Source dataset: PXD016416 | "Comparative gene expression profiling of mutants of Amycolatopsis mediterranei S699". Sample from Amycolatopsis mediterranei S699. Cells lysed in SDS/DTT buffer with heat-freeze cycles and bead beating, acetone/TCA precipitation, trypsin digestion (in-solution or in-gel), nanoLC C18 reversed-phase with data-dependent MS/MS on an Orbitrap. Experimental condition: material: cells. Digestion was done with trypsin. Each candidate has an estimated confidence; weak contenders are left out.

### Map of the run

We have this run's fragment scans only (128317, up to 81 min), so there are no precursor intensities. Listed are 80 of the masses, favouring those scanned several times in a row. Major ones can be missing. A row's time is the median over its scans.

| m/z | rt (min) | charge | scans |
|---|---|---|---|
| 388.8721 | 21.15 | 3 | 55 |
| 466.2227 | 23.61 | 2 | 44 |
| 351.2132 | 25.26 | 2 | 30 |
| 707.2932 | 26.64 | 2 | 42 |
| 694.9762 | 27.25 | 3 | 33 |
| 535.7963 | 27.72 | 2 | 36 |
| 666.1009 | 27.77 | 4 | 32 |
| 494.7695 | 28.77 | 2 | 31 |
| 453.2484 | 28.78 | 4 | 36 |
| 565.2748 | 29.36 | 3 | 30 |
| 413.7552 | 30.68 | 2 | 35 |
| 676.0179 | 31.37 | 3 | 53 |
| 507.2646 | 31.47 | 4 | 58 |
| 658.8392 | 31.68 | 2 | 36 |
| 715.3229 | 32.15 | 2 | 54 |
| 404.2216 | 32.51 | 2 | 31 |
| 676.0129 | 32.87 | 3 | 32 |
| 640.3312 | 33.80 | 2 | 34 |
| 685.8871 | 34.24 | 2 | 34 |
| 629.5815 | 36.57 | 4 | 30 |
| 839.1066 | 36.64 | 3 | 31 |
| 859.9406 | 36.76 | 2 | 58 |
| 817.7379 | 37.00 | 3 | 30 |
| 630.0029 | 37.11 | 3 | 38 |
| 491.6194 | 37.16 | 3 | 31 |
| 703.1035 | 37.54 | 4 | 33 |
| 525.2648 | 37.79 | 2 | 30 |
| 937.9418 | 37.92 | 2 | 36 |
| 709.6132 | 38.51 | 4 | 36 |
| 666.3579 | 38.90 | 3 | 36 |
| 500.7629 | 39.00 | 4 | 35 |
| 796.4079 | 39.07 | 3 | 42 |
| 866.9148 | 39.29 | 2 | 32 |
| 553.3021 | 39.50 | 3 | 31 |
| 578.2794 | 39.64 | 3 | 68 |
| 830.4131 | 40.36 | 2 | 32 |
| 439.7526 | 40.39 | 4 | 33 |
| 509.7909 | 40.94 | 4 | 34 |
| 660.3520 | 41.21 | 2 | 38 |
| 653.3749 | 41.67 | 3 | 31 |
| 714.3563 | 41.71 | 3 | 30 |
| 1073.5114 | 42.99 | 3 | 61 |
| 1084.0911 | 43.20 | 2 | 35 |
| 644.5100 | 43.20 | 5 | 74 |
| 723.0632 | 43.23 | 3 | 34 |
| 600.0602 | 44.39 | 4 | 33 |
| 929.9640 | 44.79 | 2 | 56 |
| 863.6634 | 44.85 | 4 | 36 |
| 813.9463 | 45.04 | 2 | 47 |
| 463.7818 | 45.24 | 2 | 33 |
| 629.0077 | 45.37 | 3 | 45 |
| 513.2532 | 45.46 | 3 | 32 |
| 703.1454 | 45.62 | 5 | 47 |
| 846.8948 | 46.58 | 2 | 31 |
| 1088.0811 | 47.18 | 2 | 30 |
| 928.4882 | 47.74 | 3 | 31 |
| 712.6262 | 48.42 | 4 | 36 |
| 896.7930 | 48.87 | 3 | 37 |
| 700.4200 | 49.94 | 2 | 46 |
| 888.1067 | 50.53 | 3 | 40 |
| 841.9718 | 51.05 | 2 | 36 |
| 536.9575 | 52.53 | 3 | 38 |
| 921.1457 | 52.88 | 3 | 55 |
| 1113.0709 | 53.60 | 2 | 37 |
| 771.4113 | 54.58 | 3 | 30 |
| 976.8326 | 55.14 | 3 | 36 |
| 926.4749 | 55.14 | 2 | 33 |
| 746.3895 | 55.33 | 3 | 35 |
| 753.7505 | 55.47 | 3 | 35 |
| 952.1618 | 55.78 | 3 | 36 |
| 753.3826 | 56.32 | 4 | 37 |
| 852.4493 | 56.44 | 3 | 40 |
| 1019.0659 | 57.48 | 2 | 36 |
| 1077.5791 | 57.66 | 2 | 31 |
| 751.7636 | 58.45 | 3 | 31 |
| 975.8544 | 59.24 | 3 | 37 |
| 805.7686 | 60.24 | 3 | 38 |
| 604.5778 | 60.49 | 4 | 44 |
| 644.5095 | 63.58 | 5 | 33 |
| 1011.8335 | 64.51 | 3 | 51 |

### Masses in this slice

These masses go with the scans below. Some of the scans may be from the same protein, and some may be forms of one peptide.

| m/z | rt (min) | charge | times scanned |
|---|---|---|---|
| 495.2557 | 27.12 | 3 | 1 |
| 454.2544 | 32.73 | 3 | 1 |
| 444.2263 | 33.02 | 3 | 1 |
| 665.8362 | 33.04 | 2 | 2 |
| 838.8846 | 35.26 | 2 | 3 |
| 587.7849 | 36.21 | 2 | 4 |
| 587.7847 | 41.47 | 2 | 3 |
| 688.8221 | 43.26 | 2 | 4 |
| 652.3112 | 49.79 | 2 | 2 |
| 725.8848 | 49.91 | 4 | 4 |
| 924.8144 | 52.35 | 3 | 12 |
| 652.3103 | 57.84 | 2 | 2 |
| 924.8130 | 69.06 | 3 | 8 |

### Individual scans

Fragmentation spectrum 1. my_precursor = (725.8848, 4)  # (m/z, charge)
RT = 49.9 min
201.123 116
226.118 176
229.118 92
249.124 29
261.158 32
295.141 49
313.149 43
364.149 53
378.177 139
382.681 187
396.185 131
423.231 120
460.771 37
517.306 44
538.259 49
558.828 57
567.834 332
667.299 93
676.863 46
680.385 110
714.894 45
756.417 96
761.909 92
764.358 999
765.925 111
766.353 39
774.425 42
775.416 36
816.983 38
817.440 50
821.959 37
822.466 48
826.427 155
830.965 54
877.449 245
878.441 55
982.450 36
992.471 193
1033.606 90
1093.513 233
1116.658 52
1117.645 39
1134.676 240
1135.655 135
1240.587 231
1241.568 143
Peptide matches: {"KALLAHASQITPQSTLFTDLPEDTFR": "very strong"}
From: LmbE family protein (RAM_03225, A0A9R0NR70)
Interpreted peaks: 201.123 is int. DL-CO; 226.118 is int. PQ; 229.118 is int. DL; 249.124 is int. FT; 261.158 is int. LF; 295.141 is int. PQS-H2O; 313.149 is int. PQS; 364.149 is int. FTD; 382.681 is y6 2+; 423.231 is y3; 460.771 is b9 2+; 517.306 is b10 2+; 538.259 is y4; 558.828 is b11-H2O 2+; 567.834 is b11 2+; 667.299 is y5; 680.385 is b13 2+; 714.894 is b14-H2O 2+; 764.358 is y6; 765.925 is b15-NH3 2+; 774.425 is b15 2+; 821.959 is b16-H2O 2+; 822.466 is b16-NH3 2+; 830.965 is b16 2+; 877.449 is y7; 992.471 is y8; 1033.606 is b10; 1093.513 is y9; 1116.658 is b11-H2O; 1117.645 is b11-NH3; 1134.676 is b11; 1240.587 is y10

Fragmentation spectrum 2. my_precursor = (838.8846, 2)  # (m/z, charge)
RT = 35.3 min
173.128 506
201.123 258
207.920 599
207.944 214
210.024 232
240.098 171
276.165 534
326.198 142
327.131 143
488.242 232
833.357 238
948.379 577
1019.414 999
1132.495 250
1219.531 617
Peptide matches: {"SIEQSIADTDEPDTR": "very strong"}
From: Basic amino acid/polyamine antiporter (RAM_41150, A0A9R0P5N5)
Interpreted peaks: 173.128 is a2; 201.123 is b2; 276.165 is y2; 488.242 is y4; 833.357 is y7; 948.379 is y8; 1019.414 is y9; 1132.495 is y10; 1219.531 is y11

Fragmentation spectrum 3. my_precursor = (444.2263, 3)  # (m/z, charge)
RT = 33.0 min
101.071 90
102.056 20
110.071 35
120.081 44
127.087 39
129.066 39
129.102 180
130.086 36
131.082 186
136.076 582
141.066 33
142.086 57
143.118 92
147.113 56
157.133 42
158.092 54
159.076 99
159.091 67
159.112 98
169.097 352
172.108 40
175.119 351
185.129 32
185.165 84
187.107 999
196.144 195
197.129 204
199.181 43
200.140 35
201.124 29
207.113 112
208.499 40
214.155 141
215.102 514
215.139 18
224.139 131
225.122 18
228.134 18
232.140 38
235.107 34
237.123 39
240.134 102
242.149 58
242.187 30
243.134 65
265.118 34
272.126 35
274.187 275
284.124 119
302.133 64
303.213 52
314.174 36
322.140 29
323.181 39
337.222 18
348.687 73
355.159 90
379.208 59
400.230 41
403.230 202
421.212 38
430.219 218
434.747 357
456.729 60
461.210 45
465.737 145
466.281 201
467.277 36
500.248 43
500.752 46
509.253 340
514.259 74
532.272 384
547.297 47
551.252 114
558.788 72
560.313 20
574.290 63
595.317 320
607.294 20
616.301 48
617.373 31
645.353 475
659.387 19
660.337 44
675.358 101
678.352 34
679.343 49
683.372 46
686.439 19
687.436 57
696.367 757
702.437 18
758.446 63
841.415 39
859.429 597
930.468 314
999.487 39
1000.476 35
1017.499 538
Peptide matches: {"VDVSAYTEYKR": "very strong"}
From: LmbE family protein (RAM_03225, A0A9R0NR70)
Interpreted peaks: 102.056 is Imm-E; 131.082 is int. SA-CO; 136.076 is Imm-Y; 141.066 is int. SA-H2O; 158.092 is y1-NH3; 159.076 is int. SA; 175.119 is y1; 187.107 is a2; 207.113 is int. AY-CO; 215.102 is b2; 235.107 is int. AY; 237.123 is int. YT-CO; 265.118 is int. YT; 284.124 is int. DVS-H2O; 302.133 is int. DVS; 303.213 is y2; 314.174 is b3; 322.140 is int. SAY; 348.687 is y5 2+; 421.212 is y6-H2O 2+; 430.219 is y6 2+; 456.729 is y7-H2O 2+; 465.737 is y7 2+; 466.281 is y3; 500.248 is y8-H2O 2+; 500.752 is y8-H2O 2+ iso1; 509.253 is y8 2+; 558.788 is y9 2+; 595.317 is y4; 607.294 is y10-H2O 2+; 616.301 is y10 2+; 678.352 is y5-H2O; 679.343 is y5-NH3; 696.367 is y5; 841.415 is y6-H2O; 859.429 is y6; 930.468 is y7; 999.487 is y8-H2O; 1000.476 is y8-NH3; 1017.499 is y8

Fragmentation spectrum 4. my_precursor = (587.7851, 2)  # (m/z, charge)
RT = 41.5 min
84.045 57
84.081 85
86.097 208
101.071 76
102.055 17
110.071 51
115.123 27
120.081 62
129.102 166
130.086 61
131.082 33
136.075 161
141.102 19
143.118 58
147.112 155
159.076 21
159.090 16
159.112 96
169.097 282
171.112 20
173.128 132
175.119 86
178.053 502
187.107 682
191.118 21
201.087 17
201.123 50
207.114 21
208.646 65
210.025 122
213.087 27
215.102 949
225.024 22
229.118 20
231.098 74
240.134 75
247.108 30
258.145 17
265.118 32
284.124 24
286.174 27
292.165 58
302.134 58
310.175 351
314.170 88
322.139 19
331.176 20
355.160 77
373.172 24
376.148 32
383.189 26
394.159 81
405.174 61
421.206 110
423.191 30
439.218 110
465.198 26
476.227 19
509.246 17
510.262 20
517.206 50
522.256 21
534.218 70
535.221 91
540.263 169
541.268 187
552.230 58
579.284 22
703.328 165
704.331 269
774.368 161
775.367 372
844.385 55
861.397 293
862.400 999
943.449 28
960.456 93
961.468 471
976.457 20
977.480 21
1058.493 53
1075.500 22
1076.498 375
Against scan 3, the neutral mass is about 156.10 Da lighter. Shared peaks include that scan's b2 and b3. Shifted by that mass: scan 3's y2 to 147.112 (y1 here), y3 to 310.175 (y2 here), y4 to 439.218 (y3 here), y5 to 540.263 (y4 here), y6 to 703.328 (y5 here).
Peptide matches: {"VDVSAYTEYK": "very strong"}
From: LmbE family protein (RAM_03225, A0A9R0NR70)
Interpreted peaks: 84.045 is Imm-E-H2O; 84.081 is Imm-K-NH3; 102.055 is Imm-E; 129.102 is y1-H2O; 130.086 is y1-NH3; 136.075 is Imm-Y; 147.112 is y1; 187.107 is a2; 215.102 is b2; 240.134 is int. VSA-H2O; 258.145 is int. VSA; 284.124 is int. DVS-H2O; 286.174 is a3; 292.165 is y2-H2O; 302.134 is int. DVS; 310.175 is y2; 314.170 is b3; 322.139 is int. SAY; 373.172 is int. DVSA; 376.148 is int. YTE-H2O; 383.189 is b4-H2O; 394.159 is int. YTE; 421.206 is y3-H2O; 439.218 is y3; 465.198 is int. AYTE; 522.256 is y4-H2O; 540.263 is y4; 703.328 is y5; 774.368 is y6; 861.397 is y7; 960.456 is y8; 1075.500 is y9

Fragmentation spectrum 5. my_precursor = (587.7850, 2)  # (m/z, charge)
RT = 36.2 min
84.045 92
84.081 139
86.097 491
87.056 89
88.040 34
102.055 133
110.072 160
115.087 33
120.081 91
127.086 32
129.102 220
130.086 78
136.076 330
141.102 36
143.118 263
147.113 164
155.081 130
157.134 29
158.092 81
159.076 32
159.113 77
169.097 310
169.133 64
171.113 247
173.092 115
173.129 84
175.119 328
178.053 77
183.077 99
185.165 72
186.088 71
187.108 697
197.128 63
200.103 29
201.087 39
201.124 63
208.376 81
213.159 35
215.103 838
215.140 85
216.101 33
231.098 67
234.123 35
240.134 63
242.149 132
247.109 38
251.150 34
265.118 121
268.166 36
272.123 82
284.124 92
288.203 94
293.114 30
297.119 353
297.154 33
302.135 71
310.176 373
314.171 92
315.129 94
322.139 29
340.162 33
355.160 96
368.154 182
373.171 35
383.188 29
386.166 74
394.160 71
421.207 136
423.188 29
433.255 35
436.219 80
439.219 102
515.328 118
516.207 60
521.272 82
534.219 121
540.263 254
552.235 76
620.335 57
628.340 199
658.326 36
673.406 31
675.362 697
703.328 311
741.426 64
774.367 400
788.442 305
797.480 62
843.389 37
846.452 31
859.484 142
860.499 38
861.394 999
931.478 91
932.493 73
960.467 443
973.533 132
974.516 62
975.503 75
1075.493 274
Same precursor as scan 4, but 5 min earlier. Shared peaks include that scan's y2, y3, y4, y5, y6, y7, y8 and y9.
Peptide matches: {"VDVSAYTEYK": "very strong"}
From: LmbE family protein (RAM_03225, A0A9R0NR70)
Interpreted peaks: 84.045 is Imm-E-H2O; 84.081 is Imm-K-NH3; 88.040 is Imm-D; 102.055 is Imm-E; 129.102 is y1-H2O; 130.086 is y1-NH3; 136.076 is Imm-Y; 147.113 is y1; 187.108 is a2; 215.103 is b2; 284.124 is int. DVS-H2O; 302.135 is int. DVS; 310.176 is y2; 314.171 is b3; 322.139 is int. SAY; 373.171 is int. DVSA; 383.188 is b4-H2O; 394.160 is int. YTE; 421.207 is y3-H2O; 423.188 is int. SAYT; 439.219 is y3; 540.263 is y4; 703.328 is y5; 774.367 is y6; 843.389 is y7-H2O; 861.394 is y7; 960.467 is y8; 1075.493 is y9

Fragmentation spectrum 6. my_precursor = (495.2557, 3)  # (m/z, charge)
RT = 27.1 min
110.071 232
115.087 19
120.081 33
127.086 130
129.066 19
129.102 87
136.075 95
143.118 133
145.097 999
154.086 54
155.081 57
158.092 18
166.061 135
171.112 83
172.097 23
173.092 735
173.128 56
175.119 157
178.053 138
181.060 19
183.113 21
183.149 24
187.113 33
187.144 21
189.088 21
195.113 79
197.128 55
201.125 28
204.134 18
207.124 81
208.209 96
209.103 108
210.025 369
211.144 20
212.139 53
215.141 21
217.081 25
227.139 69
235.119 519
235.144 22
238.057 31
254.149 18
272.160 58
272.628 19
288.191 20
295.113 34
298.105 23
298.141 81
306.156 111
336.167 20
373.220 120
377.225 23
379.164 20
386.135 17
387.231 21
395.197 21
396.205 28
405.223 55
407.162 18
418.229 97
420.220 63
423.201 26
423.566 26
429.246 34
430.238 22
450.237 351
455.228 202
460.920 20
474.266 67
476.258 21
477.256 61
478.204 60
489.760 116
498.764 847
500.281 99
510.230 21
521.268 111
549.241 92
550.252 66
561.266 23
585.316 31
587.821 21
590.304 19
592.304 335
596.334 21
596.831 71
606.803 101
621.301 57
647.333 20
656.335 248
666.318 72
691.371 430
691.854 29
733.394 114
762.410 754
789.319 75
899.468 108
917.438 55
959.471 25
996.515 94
Peptide matches: {"TAVTDPHAVATSASR": "very strong"}
From: Glycosyl transferase (RAM_05135, A0A9R0U6E0)
Interpreted peaks: 110.071 is Imm-H; 143.118 is int. AV-CO; 145.097 is a2; 155.081 is b2-H2O; 158.092 is y1-NH3; 171.112 is int. AV; 173.092 is b2; 173.128 is int. VT-CO; 175.119 is y1; 183.113 is int. VT-H2O; 189.088 is int. TS; 201.125 is int. VT; 207.124 is int. PH-CO; 209.103 is int. HA; 217.081 is int. TD; 235.119 is int. PH; 254.149 is b3-H2O; 272.160 is b3; 306.156 is int. PHA; 405.223 is int. PHAV; 420.220 is y4; 450.237 is y9 2+; 476.258 is int. PHAVA; 489.760 is y10-H2O 2+; 498.764 is y10 2+; 521.268 is y5; 592.304 is y6; 606.803 is y12 2+; 647.333 is y13-H2O 2+; 656.335 is y13 2+; 691.371 is y7; 691.854 is y14 2+; 762.410 is y8; 899.468 is y9; 996.515 is y10

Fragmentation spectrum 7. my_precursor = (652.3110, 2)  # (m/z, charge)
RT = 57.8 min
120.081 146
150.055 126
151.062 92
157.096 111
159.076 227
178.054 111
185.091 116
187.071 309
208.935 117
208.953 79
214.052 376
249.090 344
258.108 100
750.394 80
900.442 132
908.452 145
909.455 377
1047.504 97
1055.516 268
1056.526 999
Peptide matches: {"TM[Oxidation]FGTEWFIR": "strong"}
From: LmbE family protein (RAM_03225, A0A9R0NR70)
Interpreted peaks: 120.081 is Imm-F; 185.091 is b2-CH4SO; 249.090 is b2; 750.394 is y5; 908.452 is y7; 1055.516 is y8

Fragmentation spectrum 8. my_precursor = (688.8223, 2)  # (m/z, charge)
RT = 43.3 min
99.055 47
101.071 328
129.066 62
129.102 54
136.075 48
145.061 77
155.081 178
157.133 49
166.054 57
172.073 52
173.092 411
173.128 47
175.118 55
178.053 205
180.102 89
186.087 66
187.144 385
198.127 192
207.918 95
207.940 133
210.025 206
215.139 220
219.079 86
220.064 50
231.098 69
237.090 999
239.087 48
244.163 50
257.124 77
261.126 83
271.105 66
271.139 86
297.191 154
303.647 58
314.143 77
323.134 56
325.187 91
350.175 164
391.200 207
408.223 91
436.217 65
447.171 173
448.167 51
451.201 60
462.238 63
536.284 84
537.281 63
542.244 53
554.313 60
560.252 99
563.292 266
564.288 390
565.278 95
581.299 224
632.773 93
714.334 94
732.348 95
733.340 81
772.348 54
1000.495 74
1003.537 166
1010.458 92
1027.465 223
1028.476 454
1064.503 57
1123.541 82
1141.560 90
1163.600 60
Peptide matches: {"AGQGPGITETDLM[Oxidation]A": "strong"}
From: LmbE family protein (RAM_03225, A0A9R0NR70)
Interpreted peaks: 101.071 is a2; 129.066 is b2; 173.092 is y2-CH4SO; 219.079 is y2-H2O; 237.090 is y2; 257.124 is b3; 314.143 is b4; 325.187 is int. GPGI; 350.175 is y3; 447.171 is int. TETD; 563.292 is b7-H2O; 581.299 is b7; 1027.465 is b11

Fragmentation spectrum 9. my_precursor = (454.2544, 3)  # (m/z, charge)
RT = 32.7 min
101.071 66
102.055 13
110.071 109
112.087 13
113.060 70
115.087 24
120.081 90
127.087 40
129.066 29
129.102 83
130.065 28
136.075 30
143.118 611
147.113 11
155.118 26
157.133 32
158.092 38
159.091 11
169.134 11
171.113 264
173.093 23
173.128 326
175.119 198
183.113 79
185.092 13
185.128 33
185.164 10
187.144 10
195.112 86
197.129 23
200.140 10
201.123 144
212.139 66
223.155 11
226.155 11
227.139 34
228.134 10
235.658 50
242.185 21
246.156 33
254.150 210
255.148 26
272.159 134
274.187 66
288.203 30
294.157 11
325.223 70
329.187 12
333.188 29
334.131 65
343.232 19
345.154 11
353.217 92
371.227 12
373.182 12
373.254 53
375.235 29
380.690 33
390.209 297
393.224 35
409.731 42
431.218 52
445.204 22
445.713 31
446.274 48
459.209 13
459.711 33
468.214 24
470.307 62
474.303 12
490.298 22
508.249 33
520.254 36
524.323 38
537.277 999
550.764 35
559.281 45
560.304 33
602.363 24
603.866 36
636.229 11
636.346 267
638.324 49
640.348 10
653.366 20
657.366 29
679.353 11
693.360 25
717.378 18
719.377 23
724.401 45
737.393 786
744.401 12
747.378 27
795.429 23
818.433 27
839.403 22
Peptide matches: unidentified

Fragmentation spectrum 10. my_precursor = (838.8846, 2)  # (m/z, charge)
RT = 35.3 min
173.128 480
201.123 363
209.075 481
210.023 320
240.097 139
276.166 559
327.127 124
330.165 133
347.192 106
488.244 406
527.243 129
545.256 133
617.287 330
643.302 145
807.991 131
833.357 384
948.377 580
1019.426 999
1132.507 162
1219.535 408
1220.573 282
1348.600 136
Same precursor as scan 2 and at about the same time. Shared peaks include scan 2's b2, y2, y4, y7, y9, y10 and y11.
Peptide matches: {"SIEQSIADTDEPDTR": "very strong"}
From: Basic amino acid/polyamine antiporter (RAM_41150, A0A9R0P5N5)
Interpreted peaks: 173.128 is a2; 201.123 is b2; 276.166 is y2; 330.165 is b3; 488.244 is y4; 527.243 is b5-H2O; 545.256 is b5; 617.287 is y5; 833.357 is y7; 1019.426 is y9; 1132.507 is y10; 1219.535 is y11

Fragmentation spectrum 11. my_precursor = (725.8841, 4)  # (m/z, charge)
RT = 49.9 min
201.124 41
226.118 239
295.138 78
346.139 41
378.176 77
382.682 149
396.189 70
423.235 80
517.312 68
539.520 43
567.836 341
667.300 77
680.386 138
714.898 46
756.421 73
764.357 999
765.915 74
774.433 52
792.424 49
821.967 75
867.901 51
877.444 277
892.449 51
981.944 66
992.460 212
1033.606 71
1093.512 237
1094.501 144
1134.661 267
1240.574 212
The same precursor as scan 1 and at about the same time. Shared peaks include that scan's y3, y5, y6, y6 2+, y7, y8, y9 and y10.
Peptide matches: {"KALLAHASQITPQSTLFTDLPEDTFR": "strong"}
From: LmbE family protein (RAM_03225, A0A9R0NR70)
Interpreted peaks: 226.118 is int. PQ; 382.682 is y6 2+; 423.235 is y3; 517.312 is b10 2+; 567.836 is b11 2+; 667.300 is y5; 680.386 is b13 2+; 714.898 is b14-H2O 2+; 764.357 is y6; 765.915 is b15-NH3 2+; 774.433 is b15 2+; 821.967 is b16-H2O 2+; 877.444 is y7; 992.460 is y8; 1033.606 is b10; 1093.512 is y9; 1134.661 is b11; 1240.574 is y10

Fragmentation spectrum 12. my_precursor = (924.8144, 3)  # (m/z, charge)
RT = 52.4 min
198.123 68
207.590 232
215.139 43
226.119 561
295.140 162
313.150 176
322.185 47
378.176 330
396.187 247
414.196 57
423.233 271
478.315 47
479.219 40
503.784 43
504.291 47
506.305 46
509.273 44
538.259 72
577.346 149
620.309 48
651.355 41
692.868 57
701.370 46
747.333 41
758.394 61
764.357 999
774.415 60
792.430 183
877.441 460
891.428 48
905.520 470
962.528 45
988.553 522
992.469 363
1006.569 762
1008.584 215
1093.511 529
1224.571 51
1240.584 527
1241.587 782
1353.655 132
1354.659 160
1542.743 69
Compared with scan 11, this peptide measures about 128.09 Da lighter. Shared peaks include scan 11's y3, y6, y7, y8, y9 and y10. Moved by the same mass, divided by the ion's charge: that scan's b10 to 905.520 (b9 here), b11 to 1006.569 (b10 here), b11 2+ to 503.784 (b10 2+ here).
Peptide matches: {"ALLAHASQITPQSTLFTDLPEDTFR": "very strong"}
From: LmbE family protein (RAM_03225, A0A9R0NR70)
Interpreted peaks: 198.123 is int. PQ-CO; 215.139 is int. IT; 226.119 is int. PQ; 295.140 is int. PQS-H2O; 313.150 is int. PQS; 322.185 is y2; 414.196 is int. TPQS; 423.233 is y3; 478.315 is a5; 503.784 is b10 2+; 504.291 is b10 2+ iso1; 506.305 is b5; 538.259 is y4; 577.346 is b6; 651.355 is b13-NH3 2+; 701.370 is b14-H2O 2+; 747.333 is y6-NH3; 764.357 is y6; 774.415 is b8-H2O; 792.430 is b8; 877.441 is y7; 905.520 is b9; 988.553 is b10-H2O; 992.469 is y8; 1006.569 is b10; 1093.511 is y9; 1240.584 is y10; 1241.587 is y10 iso1; 1353.655 is y11; 1354.659 is y11 iso1

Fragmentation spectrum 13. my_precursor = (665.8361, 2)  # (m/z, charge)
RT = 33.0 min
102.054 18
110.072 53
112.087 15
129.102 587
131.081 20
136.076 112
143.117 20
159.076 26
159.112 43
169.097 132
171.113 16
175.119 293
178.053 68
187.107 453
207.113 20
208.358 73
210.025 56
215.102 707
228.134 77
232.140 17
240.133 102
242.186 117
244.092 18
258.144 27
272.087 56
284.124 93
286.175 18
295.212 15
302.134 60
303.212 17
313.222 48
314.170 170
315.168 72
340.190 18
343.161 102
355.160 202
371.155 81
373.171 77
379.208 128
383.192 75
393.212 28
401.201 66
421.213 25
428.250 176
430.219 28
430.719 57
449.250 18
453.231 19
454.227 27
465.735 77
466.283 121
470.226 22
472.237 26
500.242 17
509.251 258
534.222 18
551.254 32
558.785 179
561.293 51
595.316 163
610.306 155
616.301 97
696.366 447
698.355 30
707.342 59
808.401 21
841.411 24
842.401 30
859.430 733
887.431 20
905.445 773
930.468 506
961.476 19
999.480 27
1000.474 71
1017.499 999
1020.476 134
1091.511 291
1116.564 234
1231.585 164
Same neutral mass as scan 3, in a different charge state and at about the same time. Shared peaks include scan 3's y6, y6 2+, y7, y7 2+, y8, y8 2+, y9 2+ and y10 2+.
Peptide matches: {"VDVSAYTEYKR": "very strong"}
From: LmbE family protein (RAM_03225, A0A9R0NR70)
Interpreted peaks: 102.054 is Imm-E; 112.087 is Imm-R-NH3; 131.081 is int. SA-CO; 136.076 is Imm-Y; 159.076 is int. SA; 175.119 is y1; 187.107 is a2; 215.102 is b2; 240.133 is int. VSA-H2O; 258.144 is int. VSA; 284.124 is int. DVS-H2O; 286.175 is a3; 302.134 is int. DVS; 303.212 is y2; 314.170 is b3; 373.171 is int. DVSA; 383.192 is b4-H2O; 401.201 is b4; 421.213 is y6-H2O 2+; 430.219 is y6 2+; 449.250 is y3-NH3; 454.227 is b5-H2O; 465.735 is y7 2+; 466.283 is y3; 472.237 is b5; 500.242 is y8-H2O 2+; 509.251 is y8 2+; 558.785 is y9 2+; 595.316 is y4; 616.301 is y10 2+; 696.366 is y5; 841.411 is y6-H2O; 842.401 is y6-NH3; 859.430 is y6; 930.468 is y7; 999.480 is y8-H2O; 1000.474 is y8-NH3; 1017.499 is y8; 1116.564 is y9; 1231.585 is y10

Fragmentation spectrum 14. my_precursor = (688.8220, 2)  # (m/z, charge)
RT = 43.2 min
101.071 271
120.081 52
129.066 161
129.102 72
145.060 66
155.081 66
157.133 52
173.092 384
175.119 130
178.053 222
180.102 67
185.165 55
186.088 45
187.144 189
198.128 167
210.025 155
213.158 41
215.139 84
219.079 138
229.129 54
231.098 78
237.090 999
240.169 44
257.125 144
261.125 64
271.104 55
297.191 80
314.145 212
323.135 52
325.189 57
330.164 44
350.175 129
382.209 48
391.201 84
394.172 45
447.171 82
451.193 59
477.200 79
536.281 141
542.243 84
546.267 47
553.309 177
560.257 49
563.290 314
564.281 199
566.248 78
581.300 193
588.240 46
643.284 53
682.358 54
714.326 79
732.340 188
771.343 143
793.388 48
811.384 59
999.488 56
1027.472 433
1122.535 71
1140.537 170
Same precursor as scan 8 and at about the same time. Shared peaks include that scan's b2, b3, b4, b7, b11, y2 and y3.
Peptide matches: {"AGQGPGITETDLM[Oxidation]A": "very strong"}
From: LmbE family protein (RAM_03225, A0A9R0NR70)
Interpreted peaks: 101.071 is a2; 129.066 is b2; 155.081 is int. GP; 173.092 is y2-CH4SO; 186.088 is int. GQ; 187.144 is int. IT-CO; 215.139 is int. IT; 219.079 is y2-H2O; 229.129 is a3; 231.098 is int. TE; 237.090 is y2; 257.125 is b3; 261.125 is int. LM[Oxidation]; 314.145 is b4; 325.189 is int. GPGI; 330.164 is int. TDL; 350.175 is y3; 394.172 is b5-NH3; 447.171 is int. TETD; 451.193 is b6-NH3; 477.200 is int. TDLM[Oxidation]; 553.309 is a7; 563.290 is b7-H2O; 564.281 is b7-NH3; 566.248 is y5; 581.300 is b7; 682.358 is b8; 732.340 is y7-CH4SO; 793.388 is b9-H2O; 811.384 is b9; 1027.472 is b11; 1122.535 is b12-H2O; 1140.537 is b12

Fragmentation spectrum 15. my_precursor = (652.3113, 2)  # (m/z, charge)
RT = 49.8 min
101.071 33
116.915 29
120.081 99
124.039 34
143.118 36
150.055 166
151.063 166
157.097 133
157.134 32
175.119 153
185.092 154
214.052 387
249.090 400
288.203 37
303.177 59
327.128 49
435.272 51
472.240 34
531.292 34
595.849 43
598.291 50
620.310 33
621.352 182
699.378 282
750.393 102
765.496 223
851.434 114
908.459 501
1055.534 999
The same precursor as scan 7, but 8 min earlier. The peaks in common include scan 7's b2, y5, y7 and y8.
Peptide matches: {"TM[Oxidation]FGTEWFIR": "very strong"}
From: LmbE family protein (RAM_03225, A0A9R0NR70)
Interpreted peaks: 120.081 is Imm-F; 175.119 is y1; 185.092 is b2-CH4SO; 249.090 is b2; 288.203 is y2; 435.272 is y3; 620.310 is prec-CH4SO 2+; 621.352 is y4; 750.393 is y5; 851.434 is y6; 908.459 is y7; 1055.534 is y8
Probable co-eluting peptide: SGLDVVITEVNQPALDAGR (3+, m/z 652.01): 303.177 is y3; 472.240 is b5; 531.292 is y5; 699.378 is y7

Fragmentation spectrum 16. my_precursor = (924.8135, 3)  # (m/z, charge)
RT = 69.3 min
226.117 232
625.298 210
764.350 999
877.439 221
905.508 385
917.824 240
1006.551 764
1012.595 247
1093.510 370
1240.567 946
The same precursor as scan 12, but 17 min later. Recurring here: scan 12's b9, b10, y6, y7, y9 and y10.
Peptide matches: {"ALLAHASQITPQSTLFTDLPEDTFR": "strong"}
From: LmbE family protein (RAM_03225, A0A9R0NR70)
Interpreted peaks: 226.117 is int. PQ; 764.350 is y6; 877.439 is y7; 905.508 is b9; 1006.551 is b10; 1093.510 is y9; 1240.567 is y10

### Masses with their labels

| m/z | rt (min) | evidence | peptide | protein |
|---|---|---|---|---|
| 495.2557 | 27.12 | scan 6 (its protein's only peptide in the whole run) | TAVTDPHAVATSASR | Glycosyl transferase (A0A9R0U6E0) (rests on one peptide) |
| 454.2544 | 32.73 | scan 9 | unassigned | - |
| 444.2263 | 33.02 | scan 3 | VDVSAYTEYKR | LmbE family protein (A0A9R0NR70) |
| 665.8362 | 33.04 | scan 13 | VDVSAYTEYKR | LmbE family protein (A0A9R0NR70) |
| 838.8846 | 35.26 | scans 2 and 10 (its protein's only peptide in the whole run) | SIEQSIADTDEPDTR | Basic amino acid/polyamine antiporter (A0A9R0P5N5) (rests on one peptide) |
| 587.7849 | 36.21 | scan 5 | VDVSAYTEYK | LmbE family protein (A0A9R0NR70) |
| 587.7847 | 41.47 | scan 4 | VDVSAYTEYK | LmbE family protein (A0A9R0NR70) |
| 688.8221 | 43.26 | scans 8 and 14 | AGQGPGITETDLM[Oxidation]A | LmbE family protein (A0A9R0NR70) |
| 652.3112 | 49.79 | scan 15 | TM[Oxidation]FGTEWFIR | LmbE family protein (A0A9R0NR70) |
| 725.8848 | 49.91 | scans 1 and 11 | KALLAHASQITPQSTLFTDLPEDTFR | LmbE family protein (A0A9R0NR70) |
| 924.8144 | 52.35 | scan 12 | ALLAHASQITPQSTLFTDLPEDTFR | LmbE family protein (A0A9R0NR70) |
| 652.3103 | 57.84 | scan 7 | TM[Oxidation]FGTEWFIR | LmbE family protein (A0A9R0NR70) |
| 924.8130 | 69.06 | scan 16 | ALLAHASQITPQSTLFTDLPEDTFR | LmbE family protein (A0A9R0NR70) |

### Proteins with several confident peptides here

- Scans 1, 3, 4, 5, 7, 8, 11, 12, 13, 14, 15 and 16: 6 peptides of LmbE family protein (RAM_03225, A0A9R0NR70). These scans cover residues 195-255 of its 255 residues.